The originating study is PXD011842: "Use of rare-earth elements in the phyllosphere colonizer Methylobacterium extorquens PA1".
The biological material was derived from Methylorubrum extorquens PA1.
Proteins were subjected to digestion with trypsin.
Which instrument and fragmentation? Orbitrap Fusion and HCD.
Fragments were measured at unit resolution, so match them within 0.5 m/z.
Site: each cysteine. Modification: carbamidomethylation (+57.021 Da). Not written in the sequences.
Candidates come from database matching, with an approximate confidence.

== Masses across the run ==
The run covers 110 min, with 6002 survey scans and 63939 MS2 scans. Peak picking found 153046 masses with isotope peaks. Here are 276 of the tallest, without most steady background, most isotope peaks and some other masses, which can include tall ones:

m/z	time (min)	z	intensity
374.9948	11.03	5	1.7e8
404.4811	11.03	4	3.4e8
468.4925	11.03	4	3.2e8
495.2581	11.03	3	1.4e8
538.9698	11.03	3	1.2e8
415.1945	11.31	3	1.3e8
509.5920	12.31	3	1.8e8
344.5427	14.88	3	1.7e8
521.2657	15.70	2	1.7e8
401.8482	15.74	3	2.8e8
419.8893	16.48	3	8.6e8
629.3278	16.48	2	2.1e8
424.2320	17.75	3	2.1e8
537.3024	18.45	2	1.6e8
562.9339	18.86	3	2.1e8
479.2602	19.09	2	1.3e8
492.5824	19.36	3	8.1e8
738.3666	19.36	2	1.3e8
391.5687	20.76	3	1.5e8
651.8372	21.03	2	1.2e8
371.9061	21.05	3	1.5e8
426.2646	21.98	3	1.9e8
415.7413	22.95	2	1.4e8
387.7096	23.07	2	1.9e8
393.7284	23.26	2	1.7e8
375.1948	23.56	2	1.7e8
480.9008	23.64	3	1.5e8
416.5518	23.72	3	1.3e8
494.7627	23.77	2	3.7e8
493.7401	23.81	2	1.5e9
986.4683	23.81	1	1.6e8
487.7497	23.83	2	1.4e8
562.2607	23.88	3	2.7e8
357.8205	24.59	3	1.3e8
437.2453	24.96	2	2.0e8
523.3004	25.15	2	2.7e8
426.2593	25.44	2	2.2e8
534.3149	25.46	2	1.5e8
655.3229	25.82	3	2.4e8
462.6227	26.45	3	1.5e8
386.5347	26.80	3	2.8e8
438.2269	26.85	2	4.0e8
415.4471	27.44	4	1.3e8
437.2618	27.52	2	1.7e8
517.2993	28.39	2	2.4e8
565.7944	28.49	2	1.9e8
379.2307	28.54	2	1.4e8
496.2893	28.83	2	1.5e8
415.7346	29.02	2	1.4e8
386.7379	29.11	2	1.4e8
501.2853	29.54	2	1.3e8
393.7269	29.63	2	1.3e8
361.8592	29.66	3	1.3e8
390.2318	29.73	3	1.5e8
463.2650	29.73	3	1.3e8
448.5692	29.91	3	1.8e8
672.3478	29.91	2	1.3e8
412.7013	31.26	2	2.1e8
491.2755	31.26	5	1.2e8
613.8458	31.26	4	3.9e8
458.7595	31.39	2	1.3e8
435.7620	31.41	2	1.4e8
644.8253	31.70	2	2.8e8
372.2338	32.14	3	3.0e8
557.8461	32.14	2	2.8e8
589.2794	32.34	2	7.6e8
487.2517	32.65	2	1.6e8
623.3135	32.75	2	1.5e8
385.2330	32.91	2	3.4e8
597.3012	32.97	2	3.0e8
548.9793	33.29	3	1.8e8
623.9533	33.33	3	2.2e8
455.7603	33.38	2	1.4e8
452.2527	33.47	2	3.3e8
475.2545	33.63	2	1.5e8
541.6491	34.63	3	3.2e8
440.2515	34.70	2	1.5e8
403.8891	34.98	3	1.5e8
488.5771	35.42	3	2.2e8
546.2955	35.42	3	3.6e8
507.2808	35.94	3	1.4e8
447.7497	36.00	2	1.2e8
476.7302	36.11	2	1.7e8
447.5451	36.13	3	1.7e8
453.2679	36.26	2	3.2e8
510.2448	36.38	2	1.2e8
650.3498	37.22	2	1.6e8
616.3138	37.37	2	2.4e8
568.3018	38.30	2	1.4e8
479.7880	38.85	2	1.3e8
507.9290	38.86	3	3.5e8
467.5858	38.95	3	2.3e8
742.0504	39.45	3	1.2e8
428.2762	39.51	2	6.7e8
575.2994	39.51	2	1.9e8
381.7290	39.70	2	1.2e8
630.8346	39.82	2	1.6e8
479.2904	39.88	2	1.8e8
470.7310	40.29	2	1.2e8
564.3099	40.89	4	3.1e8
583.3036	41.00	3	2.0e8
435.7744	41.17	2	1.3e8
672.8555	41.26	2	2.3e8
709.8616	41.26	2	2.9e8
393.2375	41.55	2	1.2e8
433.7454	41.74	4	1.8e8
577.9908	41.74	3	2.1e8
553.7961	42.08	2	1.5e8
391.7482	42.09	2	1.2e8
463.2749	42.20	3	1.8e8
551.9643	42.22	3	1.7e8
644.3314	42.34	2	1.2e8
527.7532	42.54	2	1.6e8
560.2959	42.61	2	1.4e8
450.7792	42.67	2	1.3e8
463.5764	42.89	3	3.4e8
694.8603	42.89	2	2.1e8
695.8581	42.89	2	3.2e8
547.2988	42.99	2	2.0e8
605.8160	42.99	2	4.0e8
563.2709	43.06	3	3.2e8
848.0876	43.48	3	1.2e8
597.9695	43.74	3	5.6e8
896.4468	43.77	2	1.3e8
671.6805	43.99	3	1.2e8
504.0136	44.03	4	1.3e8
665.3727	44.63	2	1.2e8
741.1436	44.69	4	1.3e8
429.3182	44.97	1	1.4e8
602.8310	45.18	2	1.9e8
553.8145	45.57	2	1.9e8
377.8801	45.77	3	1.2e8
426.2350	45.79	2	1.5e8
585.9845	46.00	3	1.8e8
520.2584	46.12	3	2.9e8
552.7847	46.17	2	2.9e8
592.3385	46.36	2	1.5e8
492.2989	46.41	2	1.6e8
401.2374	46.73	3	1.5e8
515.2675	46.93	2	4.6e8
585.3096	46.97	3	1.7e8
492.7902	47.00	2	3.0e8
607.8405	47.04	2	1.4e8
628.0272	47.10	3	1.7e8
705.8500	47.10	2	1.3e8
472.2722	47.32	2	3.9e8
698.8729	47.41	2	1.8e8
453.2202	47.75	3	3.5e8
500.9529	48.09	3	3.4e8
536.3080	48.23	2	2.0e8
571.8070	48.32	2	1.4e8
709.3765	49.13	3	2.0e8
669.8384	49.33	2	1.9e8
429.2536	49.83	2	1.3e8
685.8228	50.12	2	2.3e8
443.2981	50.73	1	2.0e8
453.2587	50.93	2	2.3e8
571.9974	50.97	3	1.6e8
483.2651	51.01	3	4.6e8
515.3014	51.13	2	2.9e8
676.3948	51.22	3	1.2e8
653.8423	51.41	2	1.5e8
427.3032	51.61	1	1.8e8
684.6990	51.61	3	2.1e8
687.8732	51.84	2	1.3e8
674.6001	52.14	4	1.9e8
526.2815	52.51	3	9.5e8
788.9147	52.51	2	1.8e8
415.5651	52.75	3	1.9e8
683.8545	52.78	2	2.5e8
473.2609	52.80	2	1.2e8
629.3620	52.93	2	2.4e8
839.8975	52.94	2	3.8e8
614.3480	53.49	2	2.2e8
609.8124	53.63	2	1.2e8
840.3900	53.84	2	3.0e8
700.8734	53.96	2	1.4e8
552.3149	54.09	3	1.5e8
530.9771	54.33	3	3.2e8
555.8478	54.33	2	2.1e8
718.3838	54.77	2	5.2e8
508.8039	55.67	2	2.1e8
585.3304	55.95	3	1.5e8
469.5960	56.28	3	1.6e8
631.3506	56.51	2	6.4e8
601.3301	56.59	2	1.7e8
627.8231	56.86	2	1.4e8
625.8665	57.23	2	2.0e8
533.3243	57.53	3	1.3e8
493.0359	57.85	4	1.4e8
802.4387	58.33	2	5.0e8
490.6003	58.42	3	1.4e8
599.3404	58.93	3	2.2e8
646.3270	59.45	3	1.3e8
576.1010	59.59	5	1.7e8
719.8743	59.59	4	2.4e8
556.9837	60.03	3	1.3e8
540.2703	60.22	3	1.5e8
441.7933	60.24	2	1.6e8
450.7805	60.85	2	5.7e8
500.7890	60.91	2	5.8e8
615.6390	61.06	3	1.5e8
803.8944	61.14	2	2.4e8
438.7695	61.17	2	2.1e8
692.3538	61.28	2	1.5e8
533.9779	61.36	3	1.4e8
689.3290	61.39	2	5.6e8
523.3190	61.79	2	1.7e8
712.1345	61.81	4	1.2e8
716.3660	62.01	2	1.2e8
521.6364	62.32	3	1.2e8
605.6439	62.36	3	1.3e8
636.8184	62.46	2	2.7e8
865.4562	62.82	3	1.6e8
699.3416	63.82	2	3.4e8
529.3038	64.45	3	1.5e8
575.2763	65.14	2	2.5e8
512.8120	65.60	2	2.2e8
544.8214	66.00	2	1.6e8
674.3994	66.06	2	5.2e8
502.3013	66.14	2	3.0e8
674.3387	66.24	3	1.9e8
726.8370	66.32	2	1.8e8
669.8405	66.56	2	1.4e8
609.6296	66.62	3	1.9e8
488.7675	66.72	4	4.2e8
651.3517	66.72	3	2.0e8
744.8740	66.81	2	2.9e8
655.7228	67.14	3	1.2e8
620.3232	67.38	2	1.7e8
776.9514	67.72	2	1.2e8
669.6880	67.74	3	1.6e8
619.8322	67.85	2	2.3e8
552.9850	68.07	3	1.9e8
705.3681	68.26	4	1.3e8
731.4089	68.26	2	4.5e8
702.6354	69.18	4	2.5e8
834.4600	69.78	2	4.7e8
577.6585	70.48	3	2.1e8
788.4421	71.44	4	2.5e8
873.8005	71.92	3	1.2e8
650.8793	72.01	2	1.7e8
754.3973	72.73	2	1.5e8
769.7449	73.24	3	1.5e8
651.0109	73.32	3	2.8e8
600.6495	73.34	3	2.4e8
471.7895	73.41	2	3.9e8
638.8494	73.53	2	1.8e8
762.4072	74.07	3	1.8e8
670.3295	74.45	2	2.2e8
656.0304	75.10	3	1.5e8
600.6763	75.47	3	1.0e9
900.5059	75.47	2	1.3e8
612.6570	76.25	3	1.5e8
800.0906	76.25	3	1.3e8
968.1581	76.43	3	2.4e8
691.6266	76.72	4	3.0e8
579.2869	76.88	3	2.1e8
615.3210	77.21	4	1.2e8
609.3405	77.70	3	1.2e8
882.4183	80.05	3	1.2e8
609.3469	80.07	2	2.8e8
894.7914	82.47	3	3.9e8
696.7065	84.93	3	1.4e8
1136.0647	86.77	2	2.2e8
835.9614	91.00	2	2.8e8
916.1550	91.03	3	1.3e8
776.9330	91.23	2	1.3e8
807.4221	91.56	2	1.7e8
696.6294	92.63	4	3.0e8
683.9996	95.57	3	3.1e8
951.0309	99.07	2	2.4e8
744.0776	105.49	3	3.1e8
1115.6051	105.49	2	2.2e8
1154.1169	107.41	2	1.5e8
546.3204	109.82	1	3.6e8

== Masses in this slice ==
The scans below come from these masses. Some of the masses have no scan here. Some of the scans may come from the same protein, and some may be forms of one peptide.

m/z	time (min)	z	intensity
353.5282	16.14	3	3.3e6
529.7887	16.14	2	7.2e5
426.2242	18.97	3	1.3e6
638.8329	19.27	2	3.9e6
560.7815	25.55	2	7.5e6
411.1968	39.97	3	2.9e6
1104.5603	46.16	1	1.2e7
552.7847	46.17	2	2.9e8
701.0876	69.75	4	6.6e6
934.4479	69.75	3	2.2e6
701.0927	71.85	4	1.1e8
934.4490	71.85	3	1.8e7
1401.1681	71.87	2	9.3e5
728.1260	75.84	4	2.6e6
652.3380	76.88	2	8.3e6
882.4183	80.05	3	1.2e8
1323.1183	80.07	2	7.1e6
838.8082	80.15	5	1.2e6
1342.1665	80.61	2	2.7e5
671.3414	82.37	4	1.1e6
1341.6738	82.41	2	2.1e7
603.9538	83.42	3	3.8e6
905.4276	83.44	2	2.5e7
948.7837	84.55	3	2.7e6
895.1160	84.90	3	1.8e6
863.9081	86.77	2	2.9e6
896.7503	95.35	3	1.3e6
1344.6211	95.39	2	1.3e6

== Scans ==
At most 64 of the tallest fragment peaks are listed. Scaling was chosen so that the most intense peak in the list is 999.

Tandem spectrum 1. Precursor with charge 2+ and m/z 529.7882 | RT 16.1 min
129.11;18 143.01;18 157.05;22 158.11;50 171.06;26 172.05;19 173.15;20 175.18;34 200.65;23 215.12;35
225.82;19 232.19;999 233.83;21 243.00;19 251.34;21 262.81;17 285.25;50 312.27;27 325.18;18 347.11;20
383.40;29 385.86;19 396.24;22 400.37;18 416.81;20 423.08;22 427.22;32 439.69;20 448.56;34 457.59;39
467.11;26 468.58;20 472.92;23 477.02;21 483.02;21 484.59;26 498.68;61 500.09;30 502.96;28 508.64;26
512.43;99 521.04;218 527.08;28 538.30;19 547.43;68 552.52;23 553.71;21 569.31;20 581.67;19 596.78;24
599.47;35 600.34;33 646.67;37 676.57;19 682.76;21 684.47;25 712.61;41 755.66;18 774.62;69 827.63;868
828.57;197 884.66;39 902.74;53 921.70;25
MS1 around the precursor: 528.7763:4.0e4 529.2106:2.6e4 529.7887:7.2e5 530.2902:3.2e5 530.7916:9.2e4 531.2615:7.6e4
Rank 1: AGRGAVSLDGR - very high
From: CoA ester lyase (mclA, P71503, Methylorubrum extorquens)
Ions assigned: y1 175.18, y2 232.19, b3 285.25, b5-NH3 396.24, b6 512.43, p-H2O^2 521.04, y5 547.43, b7 599.47, b8 712.61, y8 774.62, b9 827.63, b9 13C 828.57, b10 884.66

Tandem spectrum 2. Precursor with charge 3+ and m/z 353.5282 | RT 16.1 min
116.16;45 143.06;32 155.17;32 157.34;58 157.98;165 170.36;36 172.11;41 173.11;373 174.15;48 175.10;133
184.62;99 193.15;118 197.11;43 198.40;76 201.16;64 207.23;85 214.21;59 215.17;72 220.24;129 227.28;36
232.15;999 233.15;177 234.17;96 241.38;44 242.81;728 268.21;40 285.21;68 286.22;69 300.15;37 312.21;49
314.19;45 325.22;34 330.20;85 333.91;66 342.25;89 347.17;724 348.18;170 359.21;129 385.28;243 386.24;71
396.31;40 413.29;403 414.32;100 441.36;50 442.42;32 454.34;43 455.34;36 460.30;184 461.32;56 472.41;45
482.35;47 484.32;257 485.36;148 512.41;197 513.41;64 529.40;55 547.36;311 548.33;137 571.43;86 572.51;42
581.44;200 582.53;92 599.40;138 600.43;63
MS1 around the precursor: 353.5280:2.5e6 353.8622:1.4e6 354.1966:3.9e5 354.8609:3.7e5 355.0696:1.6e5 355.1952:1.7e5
The same neutral mass as scan 1, at another charge and at about the same time. Shared peaks include that scan's b3, b6, b7, y1, y2 and y5.
Rank 1: AGRGAVSLDGR - very high
From: CoA ester lyase (mclA, P71503, Methylorubrum extorquens)
Ions assigned: y1 175.10, b5^2 207.23, y2-H2O 214.21, y2-NH3 215.17, y2 232.15, b3-NH3 268.21, b3 285.21, b4-NH3 325.22, y3-NH3 or y10^3 330.20, b4 342.25, y3 347.17, y7^2 359.21, b5 413.29, y4 460.30, y4 13C 461.32, b6 512.41, b6 13C 513.41, y5 547.36, y5 13C 548.33, b7 599.40, b7 13C 600.43

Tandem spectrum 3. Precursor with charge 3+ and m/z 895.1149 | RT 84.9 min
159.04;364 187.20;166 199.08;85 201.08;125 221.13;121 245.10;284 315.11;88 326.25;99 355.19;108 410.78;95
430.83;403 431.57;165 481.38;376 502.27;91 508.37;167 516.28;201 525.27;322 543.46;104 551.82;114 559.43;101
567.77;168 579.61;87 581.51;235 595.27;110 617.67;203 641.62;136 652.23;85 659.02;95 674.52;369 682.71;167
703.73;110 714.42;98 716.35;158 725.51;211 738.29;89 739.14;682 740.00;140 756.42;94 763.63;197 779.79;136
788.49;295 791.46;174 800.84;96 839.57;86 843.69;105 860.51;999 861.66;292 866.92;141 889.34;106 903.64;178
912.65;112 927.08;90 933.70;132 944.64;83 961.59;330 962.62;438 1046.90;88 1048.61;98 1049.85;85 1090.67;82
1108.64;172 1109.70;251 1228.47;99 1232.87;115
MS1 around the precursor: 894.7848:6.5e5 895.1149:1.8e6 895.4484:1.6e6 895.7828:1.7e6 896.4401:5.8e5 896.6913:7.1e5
Rank 1: WAIHPSQIDLAN(deam)EVFTPSEAEVTK - moderate / WAIHPSQ(deam)IDLANEVFTPSEAEVTK - very low
From: CoA ester lyase (mclA, P71503, Methylorubrum extorquens)
Ions assigned, assuming the first: imm. W 159.04, b7^2 410.78, y8^2 430.83, y9^2 481.38, b4 508.37, b10^2 581.51, b12^2 674.52, b13^2 739.14, b14^2 788.49, y8 860.51, y8 13C 861.66, p-H2O^3 889.34, b16-H2O^2 903.64, b16^2 912.65, b8 933.70, y9 961.59, b9 1048.61, y10-H2O 1090.67, y10 1108.64, b11 1232.87

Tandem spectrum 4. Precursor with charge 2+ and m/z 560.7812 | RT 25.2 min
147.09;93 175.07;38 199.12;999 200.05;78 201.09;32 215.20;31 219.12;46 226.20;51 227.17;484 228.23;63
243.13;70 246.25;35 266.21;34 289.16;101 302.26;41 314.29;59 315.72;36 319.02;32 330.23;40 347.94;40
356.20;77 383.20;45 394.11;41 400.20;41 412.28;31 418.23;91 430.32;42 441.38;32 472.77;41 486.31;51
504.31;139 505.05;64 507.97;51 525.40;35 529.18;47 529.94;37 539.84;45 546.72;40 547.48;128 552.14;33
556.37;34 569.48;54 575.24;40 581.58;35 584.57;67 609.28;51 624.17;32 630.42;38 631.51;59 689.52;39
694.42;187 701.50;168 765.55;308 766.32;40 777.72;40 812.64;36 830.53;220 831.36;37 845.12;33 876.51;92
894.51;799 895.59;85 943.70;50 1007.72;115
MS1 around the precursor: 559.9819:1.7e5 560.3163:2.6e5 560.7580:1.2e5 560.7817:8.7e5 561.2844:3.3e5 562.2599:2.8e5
Rank 1: ILEAM(ox)EEAAK - very high
From: CoA ester lyase (mclA, P71503, Methylorubrum extorquens)
Ions assigned: y1 147.09, a2 199.12, b2 227.17, y3 289.16, b3 356.20, y4-H2O 400.20, y4 418.23, y9^2 504.31, y5 547.48, b5-H2O 556.37, y6 694.42, y7 765.55, y8-H2O 876.51, y8 894.51, y8 13C 895.59, y9 1007.72

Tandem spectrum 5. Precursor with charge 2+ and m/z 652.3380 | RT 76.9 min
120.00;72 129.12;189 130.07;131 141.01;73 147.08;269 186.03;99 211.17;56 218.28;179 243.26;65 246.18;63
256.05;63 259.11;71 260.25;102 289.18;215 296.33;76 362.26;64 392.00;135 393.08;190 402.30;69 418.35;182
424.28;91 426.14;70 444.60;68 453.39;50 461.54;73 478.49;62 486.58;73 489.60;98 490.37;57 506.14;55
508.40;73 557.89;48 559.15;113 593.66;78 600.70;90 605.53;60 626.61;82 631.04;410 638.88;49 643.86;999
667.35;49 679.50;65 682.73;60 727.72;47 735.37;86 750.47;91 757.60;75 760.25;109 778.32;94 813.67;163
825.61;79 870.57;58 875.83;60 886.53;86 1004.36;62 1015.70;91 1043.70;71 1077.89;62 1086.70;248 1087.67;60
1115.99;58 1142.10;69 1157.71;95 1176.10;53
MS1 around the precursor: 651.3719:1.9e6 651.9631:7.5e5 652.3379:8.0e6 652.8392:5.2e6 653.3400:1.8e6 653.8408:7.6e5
Relative to scan 4, this peptide measures about 183.11 Da heavier. Shared peaks include scan 4's y1, y3 and y4.
Rank 1: (carb)-RILEAMEEAAK - low
From: CoA ester lyase (mclA, P71503, Methylorubrum extorquens), if the peptide is right
Ions assigned: y1-H2O 129.12, y1 147.08, y2 218.28, y3 289.18, b2-NH3 296.33, y4 418.35, b5 626.61, b6 757.60, b7 886.53, b8 1015.70, b9 1086.70, b10 1157.71

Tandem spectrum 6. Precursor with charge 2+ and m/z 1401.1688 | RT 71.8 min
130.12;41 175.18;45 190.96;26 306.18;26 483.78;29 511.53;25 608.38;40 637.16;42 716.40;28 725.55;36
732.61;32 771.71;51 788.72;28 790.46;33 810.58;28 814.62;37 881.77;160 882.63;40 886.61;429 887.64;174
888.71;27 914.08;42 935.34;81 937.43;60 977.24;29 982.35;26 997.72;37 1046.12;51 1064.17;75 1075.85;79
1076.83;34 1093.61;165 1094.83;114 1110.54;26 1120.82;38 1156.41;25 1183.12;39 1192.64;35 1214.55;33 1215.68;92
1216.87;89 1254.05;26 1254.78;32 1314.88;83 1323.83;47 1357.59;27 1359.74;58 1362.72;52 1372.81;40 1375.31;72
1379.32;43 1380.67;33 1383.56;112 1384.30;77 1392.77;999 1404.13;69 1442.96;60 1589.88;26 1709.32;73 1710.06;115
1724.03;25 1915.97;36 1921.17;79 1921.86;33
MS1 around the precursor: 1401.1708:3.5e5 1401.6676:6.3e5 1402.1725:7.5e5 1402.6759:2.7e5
Rank 1: AYGLRPIDGPFGDFSDPDGYTSAARR - high
From: CoA ester lyase (mclA, P71503, Methylorubrum extorquens)
Ions assigned: y1 175.18, b7 771.71, y8 881.77, y8 13C 882.63, b8 886.61, b8 13C 887.64, y10-H2O 1075.85, y10 1093.61, b13 1359.74, y13 1442.96, y18 1915.97, b18 1921.17

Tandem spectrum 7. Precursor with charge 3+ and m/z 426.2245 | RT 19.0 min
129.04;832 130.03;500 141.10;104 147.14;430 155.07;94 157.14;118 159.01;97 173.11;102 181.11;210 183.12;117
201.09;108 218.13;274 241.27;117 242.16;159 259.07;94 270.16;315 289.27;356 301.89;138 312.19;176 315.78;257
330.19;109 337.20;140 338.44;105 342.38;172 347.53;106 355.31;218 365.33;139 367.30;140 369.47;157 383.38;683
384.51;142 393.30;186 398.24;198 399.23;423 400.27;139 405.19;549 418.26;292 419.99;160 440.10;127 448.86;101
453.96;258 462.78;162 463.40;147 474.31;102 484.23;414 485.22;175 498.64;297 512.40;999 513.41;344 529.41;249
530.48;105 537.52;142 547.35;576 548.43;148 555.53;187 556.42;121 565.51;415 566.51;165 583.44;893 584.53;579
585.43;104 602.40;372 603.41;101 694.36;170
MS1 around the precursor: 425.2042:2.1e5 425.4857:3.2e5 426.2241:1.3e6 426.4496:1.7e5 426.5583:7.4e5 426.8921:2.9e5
Against scan 4, this peptide measures about 156.10 Da heavier. Shared peaks include scan 4's y1, y3, y4, y5 and y6. Shifted by that mass: scan 4's b3 to 512.40 (b4 here).
Rank 1: RILEAM(ox)EEAAK - very high
From: CoA ester lyase (mclA, P71503, Methylorubrum extorquens)
Ions assigned: y1 147.14, y2 218.13, b2 270.16, y3 289.27, a3 355.31, b3-H2O 365.33, b3 or y7^2 383.38, y4 418.26, b4 512.40, b4 13C 513.41, y5 547.35, y5 13C 548.43, b5 583.44, y6 694.36

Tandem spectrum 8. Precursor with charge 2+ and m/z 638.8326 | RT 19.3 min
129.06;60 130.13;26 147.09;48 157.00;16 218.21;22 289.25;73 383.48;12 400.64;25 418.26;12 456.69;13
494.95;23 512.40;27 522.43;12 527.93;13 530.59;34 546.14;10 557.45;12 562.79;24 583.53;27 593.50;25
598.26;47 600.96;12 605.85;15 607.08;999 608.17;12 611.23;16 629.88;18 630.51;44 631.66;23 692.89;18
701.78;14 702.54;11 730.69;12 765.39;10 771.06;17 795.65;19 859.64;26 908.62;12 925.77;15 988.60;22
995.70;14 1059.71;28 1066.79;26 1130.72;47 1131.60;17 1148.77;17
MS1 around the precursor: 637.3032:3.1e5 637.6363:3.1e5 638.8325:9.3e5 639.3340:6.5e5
The same neutral mass as scan 7, in a different charge state and at about the same time. Recurring here: that scan's b4, b5, y1, y2 and y3.
Rank 1: RILEAM(ox)EEAAK - very high
From: CoA ester lyase (mclA, P71503, Methylorubrum extorquens)
Ions assigned: y1 147.09, y2 218.21, y3 289.25, b8^2 494.95, b4 512.40, b5 583.53, b7 859.64, b8 988.60, b9 1059.71, b10 1130.72, b10 13C 1131.60

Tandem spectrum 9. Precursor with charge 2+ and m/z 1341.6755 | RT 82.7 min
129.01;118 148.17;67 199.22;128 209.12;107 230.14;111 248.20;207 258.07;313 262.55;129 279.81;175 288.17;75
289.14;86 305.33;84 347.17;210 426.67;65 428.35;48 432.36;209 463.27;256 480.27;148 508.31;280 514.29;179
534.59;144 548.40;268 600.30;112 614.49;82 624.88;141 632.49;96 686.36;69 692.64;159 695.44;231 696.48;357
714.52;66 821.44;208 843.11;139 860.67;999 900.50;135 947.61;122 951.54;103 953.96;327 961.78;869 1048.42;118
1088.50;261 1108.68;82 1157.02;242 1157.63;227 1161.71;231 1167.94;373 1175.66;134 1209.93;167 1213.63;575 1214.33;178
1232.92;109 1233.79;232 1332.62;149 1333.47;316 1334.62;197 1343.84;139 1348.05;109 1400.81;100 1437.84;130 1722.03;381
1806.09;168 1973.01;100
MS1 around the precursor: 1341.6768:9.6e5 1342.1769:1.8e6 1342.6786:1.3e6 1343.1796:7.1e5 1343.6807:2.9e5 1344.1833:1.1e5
Rank 1: WAIHPSQIDLANEVFTPSEAEVTK - very high
From: CoA ester lyase (mclA, P71503, Methylorubrum extorquens)
Ions assigned: a2 or y2-H2O 230.14, y2 248.20, b2 258.07, y3 347.17, a4 480.27, b4 508.31, b6 692.64, y8 860.67, y9 961.78, b9 1048.42, y20^2 1088.50, y10 1108.68, y21^2 1157.02, b10 1161.71, b11 1232.92, p-H2O^2 1332.62, b15 1722.03, b16-NH3 1806.09, y18-H2O 1973.01

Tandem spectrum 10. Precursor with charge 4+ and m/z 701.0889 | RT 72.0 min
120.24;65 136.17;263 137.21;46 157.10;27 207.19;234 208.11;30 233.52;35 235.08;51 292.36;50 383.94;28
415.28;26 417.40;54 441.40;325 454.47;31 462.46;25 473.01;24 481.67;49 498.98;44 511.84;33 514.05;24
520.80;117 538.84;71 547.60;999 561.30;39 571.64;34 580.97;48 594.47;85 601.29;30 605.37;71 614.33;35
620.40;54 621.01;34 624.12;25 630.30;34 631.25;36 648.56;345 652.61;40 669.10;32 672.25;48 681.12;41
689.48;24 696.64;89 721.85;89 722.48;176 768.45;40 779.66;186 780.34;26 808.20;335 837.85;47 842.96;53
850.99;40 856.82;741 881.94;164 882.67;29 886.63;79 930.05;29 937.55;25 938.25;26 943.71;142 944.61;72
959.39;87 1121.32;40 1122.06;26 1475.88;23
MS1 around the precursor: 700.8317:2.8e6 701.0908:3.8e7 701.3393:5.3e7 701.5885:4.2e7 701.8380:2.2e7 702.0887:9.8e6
Rank 1: AYGLRPIDGPFGDFSDPDGYTSAARR - very high
From: CoA ester lyase (mclA, P71503, Methylorubrum extorquens)
Ions assigned: imm. F 120.24, imm. Y 136.17, a2 207.19, b2 235.08, b3 292.36, y8^2 441.40, y9^2 498.98, b10^2 520.80, y10^2 547.60, b5 561.30, b11^2 594.47, y12^2 648.56, p-H2O^4 696.64, y13^2 721.85, y14^2 779.66, y15^2 808.20, y24^3 856.82, b8 886.63, y17^2 930.05, b9 943.71, b9 13C 944.61, y21^2 1121.32

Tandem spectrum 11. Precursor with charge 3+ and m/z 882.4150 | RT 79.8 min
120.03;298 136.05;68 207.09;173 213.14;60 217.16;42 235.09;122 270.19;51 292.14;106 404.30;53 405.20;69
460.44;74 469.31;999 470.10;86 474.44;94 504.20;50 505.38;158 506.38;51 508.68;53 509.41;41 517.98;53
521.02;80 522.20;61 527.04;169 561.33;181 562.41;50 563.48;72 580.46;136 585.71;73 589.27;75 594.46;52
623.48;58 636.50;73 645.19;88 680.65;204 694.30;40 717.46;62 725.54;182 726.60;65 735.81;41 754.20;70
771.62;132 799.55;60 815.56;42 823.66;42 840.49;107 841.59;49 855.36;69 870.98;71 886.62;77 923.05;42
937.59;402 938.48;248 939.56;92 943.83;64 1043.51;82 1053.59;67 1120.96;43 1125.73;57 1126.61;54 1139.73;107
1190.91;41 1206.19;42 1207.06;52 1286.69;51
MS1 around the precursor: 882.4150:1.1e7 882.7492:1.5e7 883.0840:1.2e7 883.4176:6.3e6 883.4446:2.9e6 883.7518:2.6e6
Compared with scan 6, this peptide measures about 156.10 Da lighter. The peaks in common include scan 6's b7 and b8. Moved by the same mass: that scan's y8 to 725.54 (y7 here), y10 to 937.59 (y9 here), y13 to 1286.69 (y12 here).
Rank 1: AYGLRPIDGPFGDFSDPDGYTSAAR - very high
From: CoA ester lyase (mclA, P71503, Methylorubrum extorquens)
Ions assigned: imm. F 120.03, imm. Y 136.05, a2 207.09, b2-H2O 217.16, b2 235.09, b3 292.14, y4 404.30, b4 405.20, y9^2 469.31, y5 505.38, y5 13C 506.38, b10^2 521.02, y10^2 527.04, b5 561.33, b5 13C 562.41, b11^2 594.46, b13^2 680.65, y7 725.54, y7 13C 726.60, b14^2 754.20, b7 771.62, y8 840.49, y8 13C 841.59, b8 886.62, y9 937.59, y9 13C 938.48, y11 1139.73, y23^2 1206.19, y12 1286.69

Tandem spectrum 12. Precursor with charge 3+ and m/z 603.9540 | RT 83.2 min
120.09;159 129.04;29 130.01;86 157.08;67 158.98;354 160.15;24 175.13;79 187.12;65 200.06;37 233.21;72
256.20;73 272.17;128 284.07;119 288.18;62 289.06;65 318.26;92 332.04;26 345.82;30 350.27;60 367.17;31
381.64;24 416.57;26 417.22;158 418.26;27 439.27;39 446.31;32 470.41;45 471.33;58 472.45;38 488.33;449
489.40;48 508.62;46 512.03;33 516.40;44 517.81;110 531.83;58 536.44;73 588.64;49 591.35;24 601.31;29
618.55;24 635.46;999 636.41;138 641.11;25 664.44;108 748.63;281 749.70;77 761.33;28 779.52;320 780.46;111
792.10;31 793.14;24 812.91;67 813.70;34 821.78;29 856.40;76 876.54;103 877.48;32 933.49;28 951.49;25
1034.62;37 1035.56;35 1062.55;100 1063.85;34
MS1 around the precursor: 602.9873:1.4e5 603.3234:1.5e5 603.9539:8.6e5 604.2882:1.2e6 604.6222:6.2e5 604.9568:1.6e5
Rank 1: (pyro)-QTHWQDPWLFAQNR - very high
From: CoA ester lyase (mclA, P71503, Methylorubrum extorquens)
Ions assigned: imm. F 120.09, imm. W 158.98, y1 175.13, y2-NH3 272.17, y5^2 318.26, b3 350.27, y3 417.22, y3 13C 418.26, y4-H2O 470.41, y4-NH3 471.33, y4 488.33, y4 13C 489.40, y8^2 516.40, b8^2 531.83, b4 536.44, b9^2 588.64, y5 635.46, y5 13C 636.41, b5 664.44, y6 748.63, y6 13C 749.70, b6 779.52, b6 13C 780.46, b7 876.54, b7 13C 877.48, b8 1062.55

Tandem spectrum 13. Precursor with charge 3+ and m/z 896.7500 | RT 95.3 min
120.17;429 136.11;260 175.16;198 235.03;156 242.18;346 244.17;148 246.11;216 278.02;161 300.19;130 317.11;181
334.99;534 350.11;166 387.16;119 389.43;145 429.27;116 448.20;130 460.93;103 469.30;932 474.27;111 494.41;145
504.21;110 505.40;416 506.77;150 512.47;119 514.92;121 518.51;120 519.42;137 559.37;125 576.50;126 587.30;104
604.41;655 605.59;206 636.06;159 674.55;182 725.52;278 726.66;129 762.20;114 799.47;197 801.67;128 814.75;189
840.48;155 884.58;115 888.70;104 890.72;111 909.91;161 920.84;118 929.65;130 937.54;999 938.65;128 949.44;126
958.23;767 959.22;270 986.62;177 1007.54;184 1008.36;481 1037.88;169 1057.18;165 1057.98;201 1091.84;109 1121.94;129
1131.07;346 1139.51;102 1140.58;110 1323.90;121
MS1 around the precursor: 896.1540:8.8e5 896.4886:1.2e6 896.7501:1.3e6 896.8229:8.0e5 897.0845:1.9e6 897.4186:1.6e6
Relative to scan 11, the neutral mass is about 43.01 Da heavier. Shared peaks include scan 11's y5, y7, y8, y9, y9^2 and y11. Moved by the same mass: scan 11's b2 to 278.02, b4 to 448.20, b5 to 604.41, b8 to 929.65.
Rank 1: (carb)-AYGLRPIDGPFGDFSDPDGYTSAAR - high
From: CoA ester lyase (mclA, P71503, Methylorubrum extorquens)
Ions assigned: imm. F 120.17, imm. Y 136.11, y1 175.16, y2 246.11, b2 278.02, y3-NH3 300.19, y3 or b3-H2O 317.11, y6^2 or b3 334.99, b4 448.20, y9^2 469.30, y5 505.40, b5-NH3 587.30, b5 604.41, b5 13C 605.59, y7 725.52, y7 13C 726.66, y8 840.48, b8 929.65, y9 937.54, y9 13C 938.65, b9 986.62, y11 1139.51

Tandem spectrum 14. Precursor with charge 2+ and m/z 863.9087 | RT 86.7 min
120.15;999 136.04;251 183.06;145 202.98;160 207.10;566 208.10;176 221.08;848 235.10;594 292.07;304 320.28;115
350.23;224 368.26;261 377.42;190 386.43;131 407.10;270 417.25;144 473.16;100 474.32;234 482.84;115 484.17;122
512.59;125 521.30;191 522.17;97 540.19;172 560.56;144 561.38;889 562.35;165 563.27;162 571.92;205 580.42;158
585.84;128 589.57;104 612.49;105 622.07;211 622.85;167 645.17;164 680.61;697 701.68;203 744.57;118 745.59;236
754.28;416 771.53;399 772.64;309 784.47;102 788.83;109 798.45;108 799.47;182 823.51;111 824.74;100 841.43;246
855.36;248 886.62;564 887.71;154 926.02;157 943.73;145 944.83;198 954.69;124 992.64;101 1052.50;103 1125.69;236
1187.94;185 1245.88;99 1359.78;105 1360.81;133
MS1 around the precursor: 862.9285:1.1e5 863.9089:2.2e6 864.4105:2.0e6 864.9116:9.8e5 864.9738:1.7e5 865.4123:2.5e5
Relative to scan 11, the neutral mass is about 918.42 Da lighter. Shared peaks include that scan's b2, b3, b5, b7, b8 and b13^2. Shifted by that mass: that scan's y11 to 221.08 (y2 here), y12 to 368.26 (y3 here).
Rank 1: AYGLRPIDGPFGDFSD - very high
From: CoA ester lyase (mclA, P71503, Methylorubrum extorquens)
Ions assigned: imm. F 120.15, imm. Y 136.04, a2 207.10, y2 221.08, b2 235.10, b3 292.07, y3-H2O 350.23, y3 368.26, a4 377.42, y5 540.19, b5 561.38, b5 13C 562.35, b13^2 680.61, b14^2 or b7-NH3 754.28, b7 771.53, y7 784.47, y8 841.43, b8 886.62, b8 13C 887.71, b9 943.73, b13 1359.78

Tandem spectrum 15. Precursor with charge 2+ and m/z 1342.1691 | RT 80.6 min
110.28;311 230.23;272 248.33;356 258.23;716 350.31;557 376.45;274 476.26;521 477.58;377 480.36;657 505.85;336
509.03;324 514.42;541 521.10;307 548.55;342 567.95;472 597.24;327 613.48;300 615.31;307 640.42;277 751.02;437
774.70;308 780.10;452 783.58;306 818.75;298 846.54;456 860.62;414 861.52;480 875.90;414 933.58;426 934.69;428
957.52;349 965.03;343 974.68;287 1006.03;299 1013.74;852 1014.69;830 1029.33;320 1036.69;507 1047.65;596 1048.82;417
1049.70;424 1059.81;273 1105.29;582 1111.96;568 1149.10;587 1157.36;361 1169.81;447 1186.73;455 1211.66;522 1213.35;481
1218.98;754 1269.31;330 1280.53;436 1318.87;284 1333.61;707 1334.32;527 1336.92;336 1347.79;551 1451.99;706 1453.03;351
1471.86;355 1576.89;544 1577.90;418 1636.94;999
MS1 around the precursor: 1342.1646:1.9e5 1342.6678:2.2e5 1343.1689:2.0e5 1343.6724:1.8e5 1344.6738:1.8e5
Rank 1: WAIHPSQIDLAN(deam)EVFTPSEAEVTK - low
From: CoA ester lyase (mclA, P71503, Methylorubrum extorquens), if the peptide is right
Ions assigned: imm. H 110.28, a2 or y2-H2O 230.23, y2 248.33, b2 258.23, y4 476.26, y15^2 818.75, y8 860.62, b8 933.58, y21^2 1157.36, y12-H2O 1318.87, p-H2O^2 1333.61, y12 1336.92, b12 1347.79, y13 1451.99, y13 13C 1453.03

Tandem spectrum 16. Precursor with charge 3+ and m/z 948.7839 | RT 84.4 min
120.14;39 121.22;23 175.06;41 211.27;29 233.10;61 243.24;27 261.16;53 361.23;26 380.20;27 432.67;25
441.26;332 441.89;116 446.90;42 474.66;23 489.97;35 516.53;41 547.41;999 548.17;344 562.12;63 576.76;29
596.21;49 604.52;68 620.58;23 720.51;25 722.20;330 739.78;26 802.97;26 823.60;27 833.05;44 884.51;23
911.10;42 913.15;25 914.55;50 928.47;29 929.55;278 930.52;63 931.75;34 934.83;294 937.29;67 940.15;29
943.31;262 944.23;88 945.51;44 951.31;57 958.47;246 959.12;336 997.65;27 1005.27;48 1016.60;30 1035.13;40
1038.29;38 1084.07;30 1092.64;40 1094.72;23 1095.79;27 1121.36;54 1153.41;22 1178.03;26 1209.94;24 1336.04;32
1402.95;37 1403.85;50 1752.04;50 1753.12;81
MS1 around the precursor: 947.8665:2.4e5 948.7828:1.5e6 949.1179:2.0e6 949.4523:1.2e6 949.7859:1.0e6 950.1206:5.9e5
Rank 1: (carb)-AYGLRPIDGPFGDFSDPDGYTSAARR - very low
From: CoA ester lyase (mclA, P71503, Methylorubrum extorquens), if the peptide is right
Ions assigned: imm. F 120.14, y8^2 441.26, y10^2 547.41, b5 604.52, y13^2 722.20, y25^3 911.10, b8 929.55, b8 13C 930.52, y18^2 958.47, b20^2 1092.64, y21^2 1121.36, b25^2 1336.04, b13 1402.95, b16 1752.04

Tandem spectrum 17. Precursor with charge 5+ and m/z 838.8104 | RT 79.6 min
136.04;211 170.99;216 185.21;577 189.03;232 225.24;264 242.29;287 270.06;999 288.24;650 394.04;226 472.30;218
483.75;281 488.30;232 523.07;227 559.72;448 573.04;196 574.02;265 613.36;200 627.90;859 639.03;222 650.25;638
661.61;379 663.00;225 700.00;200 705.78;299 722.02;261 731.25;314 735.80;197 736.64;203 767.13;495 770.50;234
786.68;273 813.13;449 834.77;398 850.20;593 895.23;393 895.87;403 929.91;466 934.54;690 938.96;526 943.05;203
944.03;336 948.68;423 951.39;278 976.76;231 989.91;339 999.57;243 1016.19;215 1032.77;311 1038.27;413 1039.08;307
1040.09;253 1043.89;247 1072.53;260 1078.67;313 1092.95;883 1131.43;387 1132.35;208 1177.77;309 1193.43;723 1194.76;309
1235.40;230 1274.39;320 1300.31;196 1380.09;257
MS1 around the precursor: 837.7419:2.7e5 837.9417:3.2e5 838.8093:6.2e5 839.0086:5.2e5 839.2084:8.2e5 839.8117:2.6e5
Rank 1: STVIGGVNADYSVLTDKDEAGNRQTHWQDPWLFAQNR as its M+1 isotope - high
From: CoA ester lyase (mclA, P71503, Methylorubrum extorquens)
Ions assigned: imm. Y 136.04, b2-H2O 170.99, b2 189.03, b3 288.24, y4 488.30, y9^2 574.02, y13^2 850.20, y7 934.54, y26^3 or b21-H2O^2 1038.27, y27^3 1092.95, y19^2 1177.77, y20^2 1235.40, y10 1274.39

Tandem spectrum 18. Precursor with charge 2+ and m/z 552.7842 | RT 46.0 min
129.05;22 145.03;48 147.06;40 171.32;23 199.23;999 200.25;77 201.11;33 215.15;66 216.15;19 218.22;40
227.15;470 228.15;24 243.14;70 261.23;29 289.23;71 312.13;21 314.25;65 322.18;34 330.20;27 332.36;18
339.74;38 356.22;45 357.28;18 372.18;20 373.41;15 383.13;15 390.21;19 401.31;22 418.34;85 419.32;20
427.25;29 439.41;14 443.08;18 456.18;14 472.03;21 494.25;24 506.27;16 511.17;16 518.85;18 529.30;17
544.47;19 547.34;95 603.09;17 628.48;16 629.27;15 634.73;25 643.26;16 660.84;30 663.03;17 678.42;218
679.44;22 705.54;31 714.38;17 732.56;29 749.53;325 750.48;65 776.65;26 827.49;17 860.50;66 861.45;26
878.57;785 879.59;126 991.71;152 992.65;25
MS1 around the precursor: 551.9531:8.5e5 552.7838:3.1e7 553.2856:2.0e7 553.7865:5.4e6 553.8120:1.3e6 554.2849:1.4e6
Relative to scan 4, this peptide measures about 15.99 Da lighter. Recurring here: that scan's b2, b3, y1, y3, y4 and y5. Shifted by that mass: that scan's y6 to 678.42, y7 to 749.53, y8 to 878.57, y9 to 991.71.
Rank 1: ILEAMEEAAK - very high
From: CoA ester lyase (mclA, P71503, Methylorubrum extorquens)
Ions assigned: y1 147.06, a2 199.23, y2 218.22, b2 227.15, y3 289.23, y6^2 339.74, b3 356.22, y4-NH3 401.31, y4 418.34, y4 13C 419.32, b4 427.25, y5 547.34, y6 678.42, y6 13C 679.44, y7 749.53, y7 13C 750.48, y8-H2O 860.50, y8 878.57, y8 13C 879.59, y9 991.71, y9 13C 992.65

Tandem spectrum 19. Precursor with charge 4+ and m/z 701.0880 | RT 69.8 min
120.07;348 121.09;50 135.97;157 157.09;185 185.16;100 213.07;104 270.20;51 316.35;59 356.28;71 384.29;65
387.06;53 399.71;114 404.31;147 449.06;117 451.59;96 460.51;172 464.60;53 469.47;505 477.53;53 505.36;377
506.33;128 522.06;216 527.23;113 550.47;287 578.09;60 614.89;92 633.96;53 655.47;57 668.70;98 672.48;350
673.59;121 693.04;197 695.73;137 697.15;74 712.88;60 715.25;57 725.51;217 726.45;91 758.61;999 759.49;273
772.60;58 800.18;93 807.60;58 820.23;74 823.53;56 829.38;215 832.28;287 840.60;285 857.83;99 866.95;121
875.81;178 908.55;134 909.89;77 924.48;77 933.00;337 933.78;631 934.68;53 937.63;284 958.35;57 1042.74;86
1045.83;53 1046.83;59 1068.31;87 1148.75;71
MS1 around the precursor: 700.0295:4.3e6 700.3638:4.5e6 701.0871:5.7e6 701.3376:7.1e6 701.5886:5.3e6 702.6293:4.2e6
Relative to scan 11, the neutral mass is about 156.10 Da heavier. Shared peaks include that scan's y4, y5, y7, y8, y9 and y9^2. Moved by the same mass, divided by the ion's charge: that scan's b8 to 1042.74 (b9 here), b11^2 to 672.48 (b12^2 here), b13^2 to 758.61 (b14^2 here), b14^2 to 832.28 (b15^2 here).
Rank 1: RAYGLRPIDGPFGDFSDPDGYTSAAR - very high
From: CoA ester lyase (mclA, P71503, Methylorubrum extorquens)
Ions assigned: imm. F 120.07, y4 404.31, b8^2 464.60, y9^2 469.47, y5 505.36, y5 13C 506.33, b9^2 522.06, b10^2 550.47, b12^2 672.48, y7 725.51, y7 13C 726.45, b14^2 758.61, b22^3 800.18, b23^3 829.38, b15^2 832.28, y8 840.60, b16^2 875.81, b17^2 933.00, y9 937.63, b9 1042.74

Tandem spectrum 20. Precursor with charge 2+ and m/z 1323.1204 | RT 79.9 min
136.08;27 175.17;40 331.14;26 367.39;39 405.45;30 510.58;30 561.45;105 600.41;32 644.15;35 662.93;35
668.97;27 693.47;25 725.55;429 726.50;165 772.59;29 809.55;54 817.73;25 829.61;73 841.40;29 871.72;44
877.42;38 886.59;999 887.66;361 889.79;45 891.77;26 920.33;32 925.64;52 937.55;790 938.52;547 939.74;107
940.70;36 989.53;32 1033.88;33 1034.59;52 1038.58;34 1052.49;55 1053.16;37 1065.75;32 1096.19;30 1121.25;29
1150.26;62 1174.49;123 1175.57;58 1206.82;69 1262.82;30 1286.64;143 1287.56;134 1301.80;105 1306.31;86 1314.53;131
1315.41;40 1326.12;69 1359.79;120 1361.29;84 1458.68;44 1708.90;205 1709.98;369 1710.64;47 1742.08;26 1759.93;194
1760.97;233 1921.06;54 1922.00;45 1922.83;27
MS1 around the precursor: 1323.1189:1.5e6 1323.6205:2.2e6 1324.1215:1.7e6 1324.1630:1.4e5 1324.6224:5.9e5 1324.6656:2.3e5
The same neutral mass as scan 11, in a different charge state and at about the same time. Shared peaks include scan 11's b4, b5, b8, y7, y9 and y12.
Rank 1: AYGLRPIDGPFGDFSDPDGYTSAAR - very high
From: CoA ester lyase (mclA, P71503, Methylorubrum extorquens)
Ions assigned: imm. Y 136.08, y1 175.17, b4 405.45, b5 561.45, y7 725.55, y7 13C 726.50, b8 886.59, b8 13C 887.66, b9-H2O 925.64, y9 937.55, y9 13C 938.52, b19^2 989.53, y10-H2O 1034.59, y10 1052.49, y21^2 1121.25, y12 1286.64, y12 13C 1287.56, p-H2O^2 1314.53, b13 1359.79, y14 1458.68, b16 1708.90, y17 1759.93, y17 13C 1760.97, b18 1921.06, b18 13C 1922.00

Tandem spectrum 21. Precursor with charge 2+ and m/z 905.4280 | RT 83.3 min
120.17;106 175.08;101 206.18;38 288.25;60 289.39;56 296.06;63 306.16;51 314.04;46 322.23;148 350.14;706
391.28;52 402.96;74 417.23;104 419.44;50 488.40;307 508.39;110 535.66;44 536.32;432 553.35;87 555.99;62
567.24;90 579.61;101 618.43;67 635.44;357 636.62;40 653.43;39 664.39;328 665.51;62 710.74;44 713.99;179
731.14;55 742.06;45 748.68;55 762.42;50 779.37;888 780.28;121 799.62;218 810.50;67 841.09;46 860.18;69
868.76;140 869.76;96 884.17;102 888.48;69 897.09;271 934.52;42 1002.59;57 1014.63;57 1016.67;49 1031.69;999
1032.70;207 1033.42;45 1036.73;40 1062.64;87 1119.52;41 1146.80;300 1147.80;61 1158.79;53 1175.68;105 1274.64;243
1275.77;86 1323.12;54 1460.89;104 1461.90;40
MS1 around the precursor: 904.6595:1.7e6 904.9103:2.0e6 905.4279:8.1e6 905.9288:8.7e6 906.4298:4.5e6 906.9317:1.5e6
Same neutral mass as scan 12, at another charge and at about the same time. Shared peaks include scan 12's b5, b6, b8, y1, y3, y4, y5 and y6.
Rank 1: (pyro)-QTHWQDPWLFAQNR - very high
From: CoA ester lyase (mclA, P71503, Methylorubrum extorquens)
Ions assigned: imm. F 120.17, y1 175.08, a3 322.23, b3 350.14, y3 417.23, y4 488.40, a4 508.39, b4 536.32, y5-NH3 618.43, y5 635.44, y5 13C 636.62, b5 664.39, b5 13C 665.51, y11^2 731.14, y6 748.68, b6-NH3 762.42, b6 779.37, b6 13C 780.28, y12^2 799.62, y7 934.52, y8-NH3 1014.63, y8 1031.69, y8 13C 1032.70, b8 1062.64, y9 1146.80, y9 13C 1147.80, b9-NH3 1158.79, b9 1175.68, y10 1274.64, y10 13C 1275.77, y11 1460.89, y11 13C 1461.90

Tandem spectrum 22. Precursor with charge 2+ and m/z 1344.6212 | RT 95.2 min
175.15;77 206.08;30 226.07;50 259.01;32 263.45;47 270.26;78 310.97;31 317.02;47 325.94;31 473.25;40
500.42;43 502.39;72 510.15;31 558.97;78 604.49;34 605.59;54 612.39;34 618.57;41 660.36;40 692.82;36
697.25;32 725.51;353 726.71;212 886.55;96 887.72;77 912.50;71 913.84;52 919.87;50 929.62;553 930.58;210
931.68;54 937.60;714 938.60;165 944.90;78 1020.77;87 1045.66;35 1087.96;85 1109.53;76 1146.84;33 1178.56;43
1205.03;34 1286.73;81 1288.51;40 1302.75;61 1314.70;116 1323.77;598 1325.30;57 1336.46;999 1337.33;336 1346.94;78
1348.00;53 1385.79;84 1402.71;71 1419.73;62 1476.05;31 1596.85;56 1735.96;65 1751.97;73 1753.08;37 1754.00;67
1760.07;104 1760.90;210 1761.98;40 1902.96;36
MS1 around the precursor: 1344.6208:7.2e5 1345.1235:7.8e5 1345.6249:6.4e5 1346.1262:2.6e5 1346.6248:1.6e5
Rank 1: (carb)-AYGLRPIDGPFGDFSDPDGYTSAAR - very low
From: CoA ester lyase (mclA, P71503, Methylorubrum extorquens), if the peptide is right
Ions assigned: y1 175.15, b5 604.49, y7 725.51, y7 13C 726.71, b8-NH3 912.50, b8 929.62, b8 13C 930.58, y9 937.60, y9 13C 938.60, y12 1286.73, b13-NH3 1385.79, b13 1402.71, b16 1751.97, b16 13C 1753.08, y17 1760.07

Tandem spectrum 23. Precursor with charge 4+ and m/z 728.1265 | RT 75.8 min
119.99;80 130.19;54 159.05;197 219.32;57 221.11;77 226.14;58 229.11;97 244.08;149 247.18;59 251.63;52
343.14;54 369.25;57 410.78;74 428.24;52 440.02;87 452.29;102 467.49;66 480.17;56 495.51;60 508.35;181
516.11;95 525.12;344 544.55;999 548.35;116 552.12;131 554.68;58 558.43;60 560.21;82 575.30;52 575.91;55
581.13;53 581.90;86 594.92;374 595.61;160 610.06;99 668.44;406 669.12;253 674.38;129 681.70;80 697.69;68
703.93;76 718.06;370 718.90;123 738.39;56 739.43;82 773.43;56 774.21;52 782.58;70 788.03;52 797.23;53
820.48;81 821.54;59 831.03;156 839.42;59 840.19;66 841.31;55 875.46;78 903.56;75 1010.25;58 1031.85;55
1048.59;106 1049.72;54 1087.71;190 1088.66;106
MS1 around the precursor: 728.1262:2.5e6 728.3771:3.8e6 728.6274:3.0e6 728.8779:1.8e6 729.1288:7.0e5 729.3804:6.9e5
Relative to scan 9, the neutral mass is about 227.14 Da heavier. Shared peaks include that scan's b4 and b9. Moved by the same mass: scan 9's y8 to 1087.71 (y10 here).
Rank 1: WAIHPSQIDLANEVFTPSEAEVTKAR - very high
From: CoA ester lyase (mclA, P71503, Methylorubrum extorquens)
Ions assigned: imm. W 159.05, y2-NH3 229.11, b7^2 410.78, y8^2 452.29, b8^2 467.49, b4 508.35, b9^2 525.12, y10^2 544.55, y15^3 560.21, y11^2 594.92, y12^2 668.44, y13^2 718.06, b13^2 738.39, y14^2 782.58, b14^2 788.03, b7 820.48, y15^2 839.42, y8 903.56, b9 1048.59, b9 13C 1049.72, y10 1087.71, y10 13C 1088.66

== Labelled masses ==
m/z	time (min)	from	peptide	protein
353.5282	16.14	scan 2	AGRGAVSLDGR	mclA
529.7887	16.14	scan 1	AGRGAVSLDGR	mclA
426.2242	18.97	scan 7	RILEAM(ox)EEAAK	mclA
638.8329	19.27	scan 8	RILEAM(ox)EEAAK	mclA
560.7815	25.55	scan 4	ILEAM(ox)EEAAK	mclA
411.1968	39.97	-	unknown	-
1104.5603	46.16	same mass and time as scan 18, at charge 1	ILEAMEEAAK	mclA
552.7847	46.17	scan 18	ILEAMEEAAK	mclA
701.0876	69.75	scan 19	RAYGLRPIDGPFGDFSDPDGYTSAAR	mclA
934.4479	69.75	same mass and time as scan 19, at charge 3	RAYGLRPIDGPFGDFSDPDGYTSAAR	mclA
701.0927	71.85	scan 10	AYGLRPIDGPFGDFSDPDGYTSAARR	mclA
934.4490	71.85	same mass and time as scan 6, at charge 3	AYGLRPIDGPFGDFSDPDGYTSAARR	mclA
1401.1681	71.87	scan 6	AYGLRPIDGPFGDFSDPDGYTSAARR	mclA
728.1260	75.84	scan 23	WAIHPSQIDLANEVFTPSEAEVTKAR	mclA
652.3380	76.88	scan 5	(carb)-RILEAMEEAAK (uncertain)	mclA, if the peptide is right
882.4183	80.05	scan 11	AYGLRPIDGPFGDFSDPDGYTSAAR	mclA
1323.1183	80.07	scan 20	AYGLRPIDGPFGDFSDPDGYTSAAR	mclA
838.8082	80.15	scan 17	STVIGGVNADYSVLTDKDEAGNRQTHWQDPWLFAQNR as its M+1 isotope	mclA
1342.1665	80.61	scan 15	WAIHPSQIDLAN(deam)EVFTPSEAEVTK (only a guess)	mclA, if the peptide is right
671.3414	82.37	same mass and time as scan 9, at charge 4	WAIHPSQIDLANEVFTPSEAEVTK	mclA
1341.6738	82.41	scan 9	WAIHPSQIDLANEVFTPSEAEVTK	mclA
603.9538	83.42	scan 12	(pyro)-QTHWQDPWLFAQNR	mclA
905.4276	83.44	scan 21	(pyro)-QTHWQDPWLFAQNR	mclA
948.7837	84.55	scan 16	(carb)-AYGLRPIDGPFGDFSDPDGYTSAARR (only a guess)	mclA, if the peptide is right
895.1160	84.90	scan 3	WAIHPSQIDLAN(deam)EVFTPSEAEVTK (site uncertain)	mclA
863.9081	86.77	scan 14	AYGLRPIDGPFGDFSD	mclA
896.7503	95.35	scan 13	(carb)-AYGLRPIDGPFGDFSDPDGYTSAAR	mclA
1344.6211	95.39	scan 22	(carb)-AYGLRPIDGPFGDFSDPDGYTSAAR (only a guess)	mclA, if the peptide is right

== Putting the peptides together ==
- Scans 1, 2, 3, 4, 6, 7, 8, 9, 10, 11, 12, 13, 14, 17, 18, 19, 20, 21 and 23: 11 peptides of CoA ester lyase (mclA, P71503, Methylorubrum extorquens). These scans cover residues 176-212, 218-244 and 254-301 of its 324 residues. Scans 5, 15, 16 and 22 may belong here too.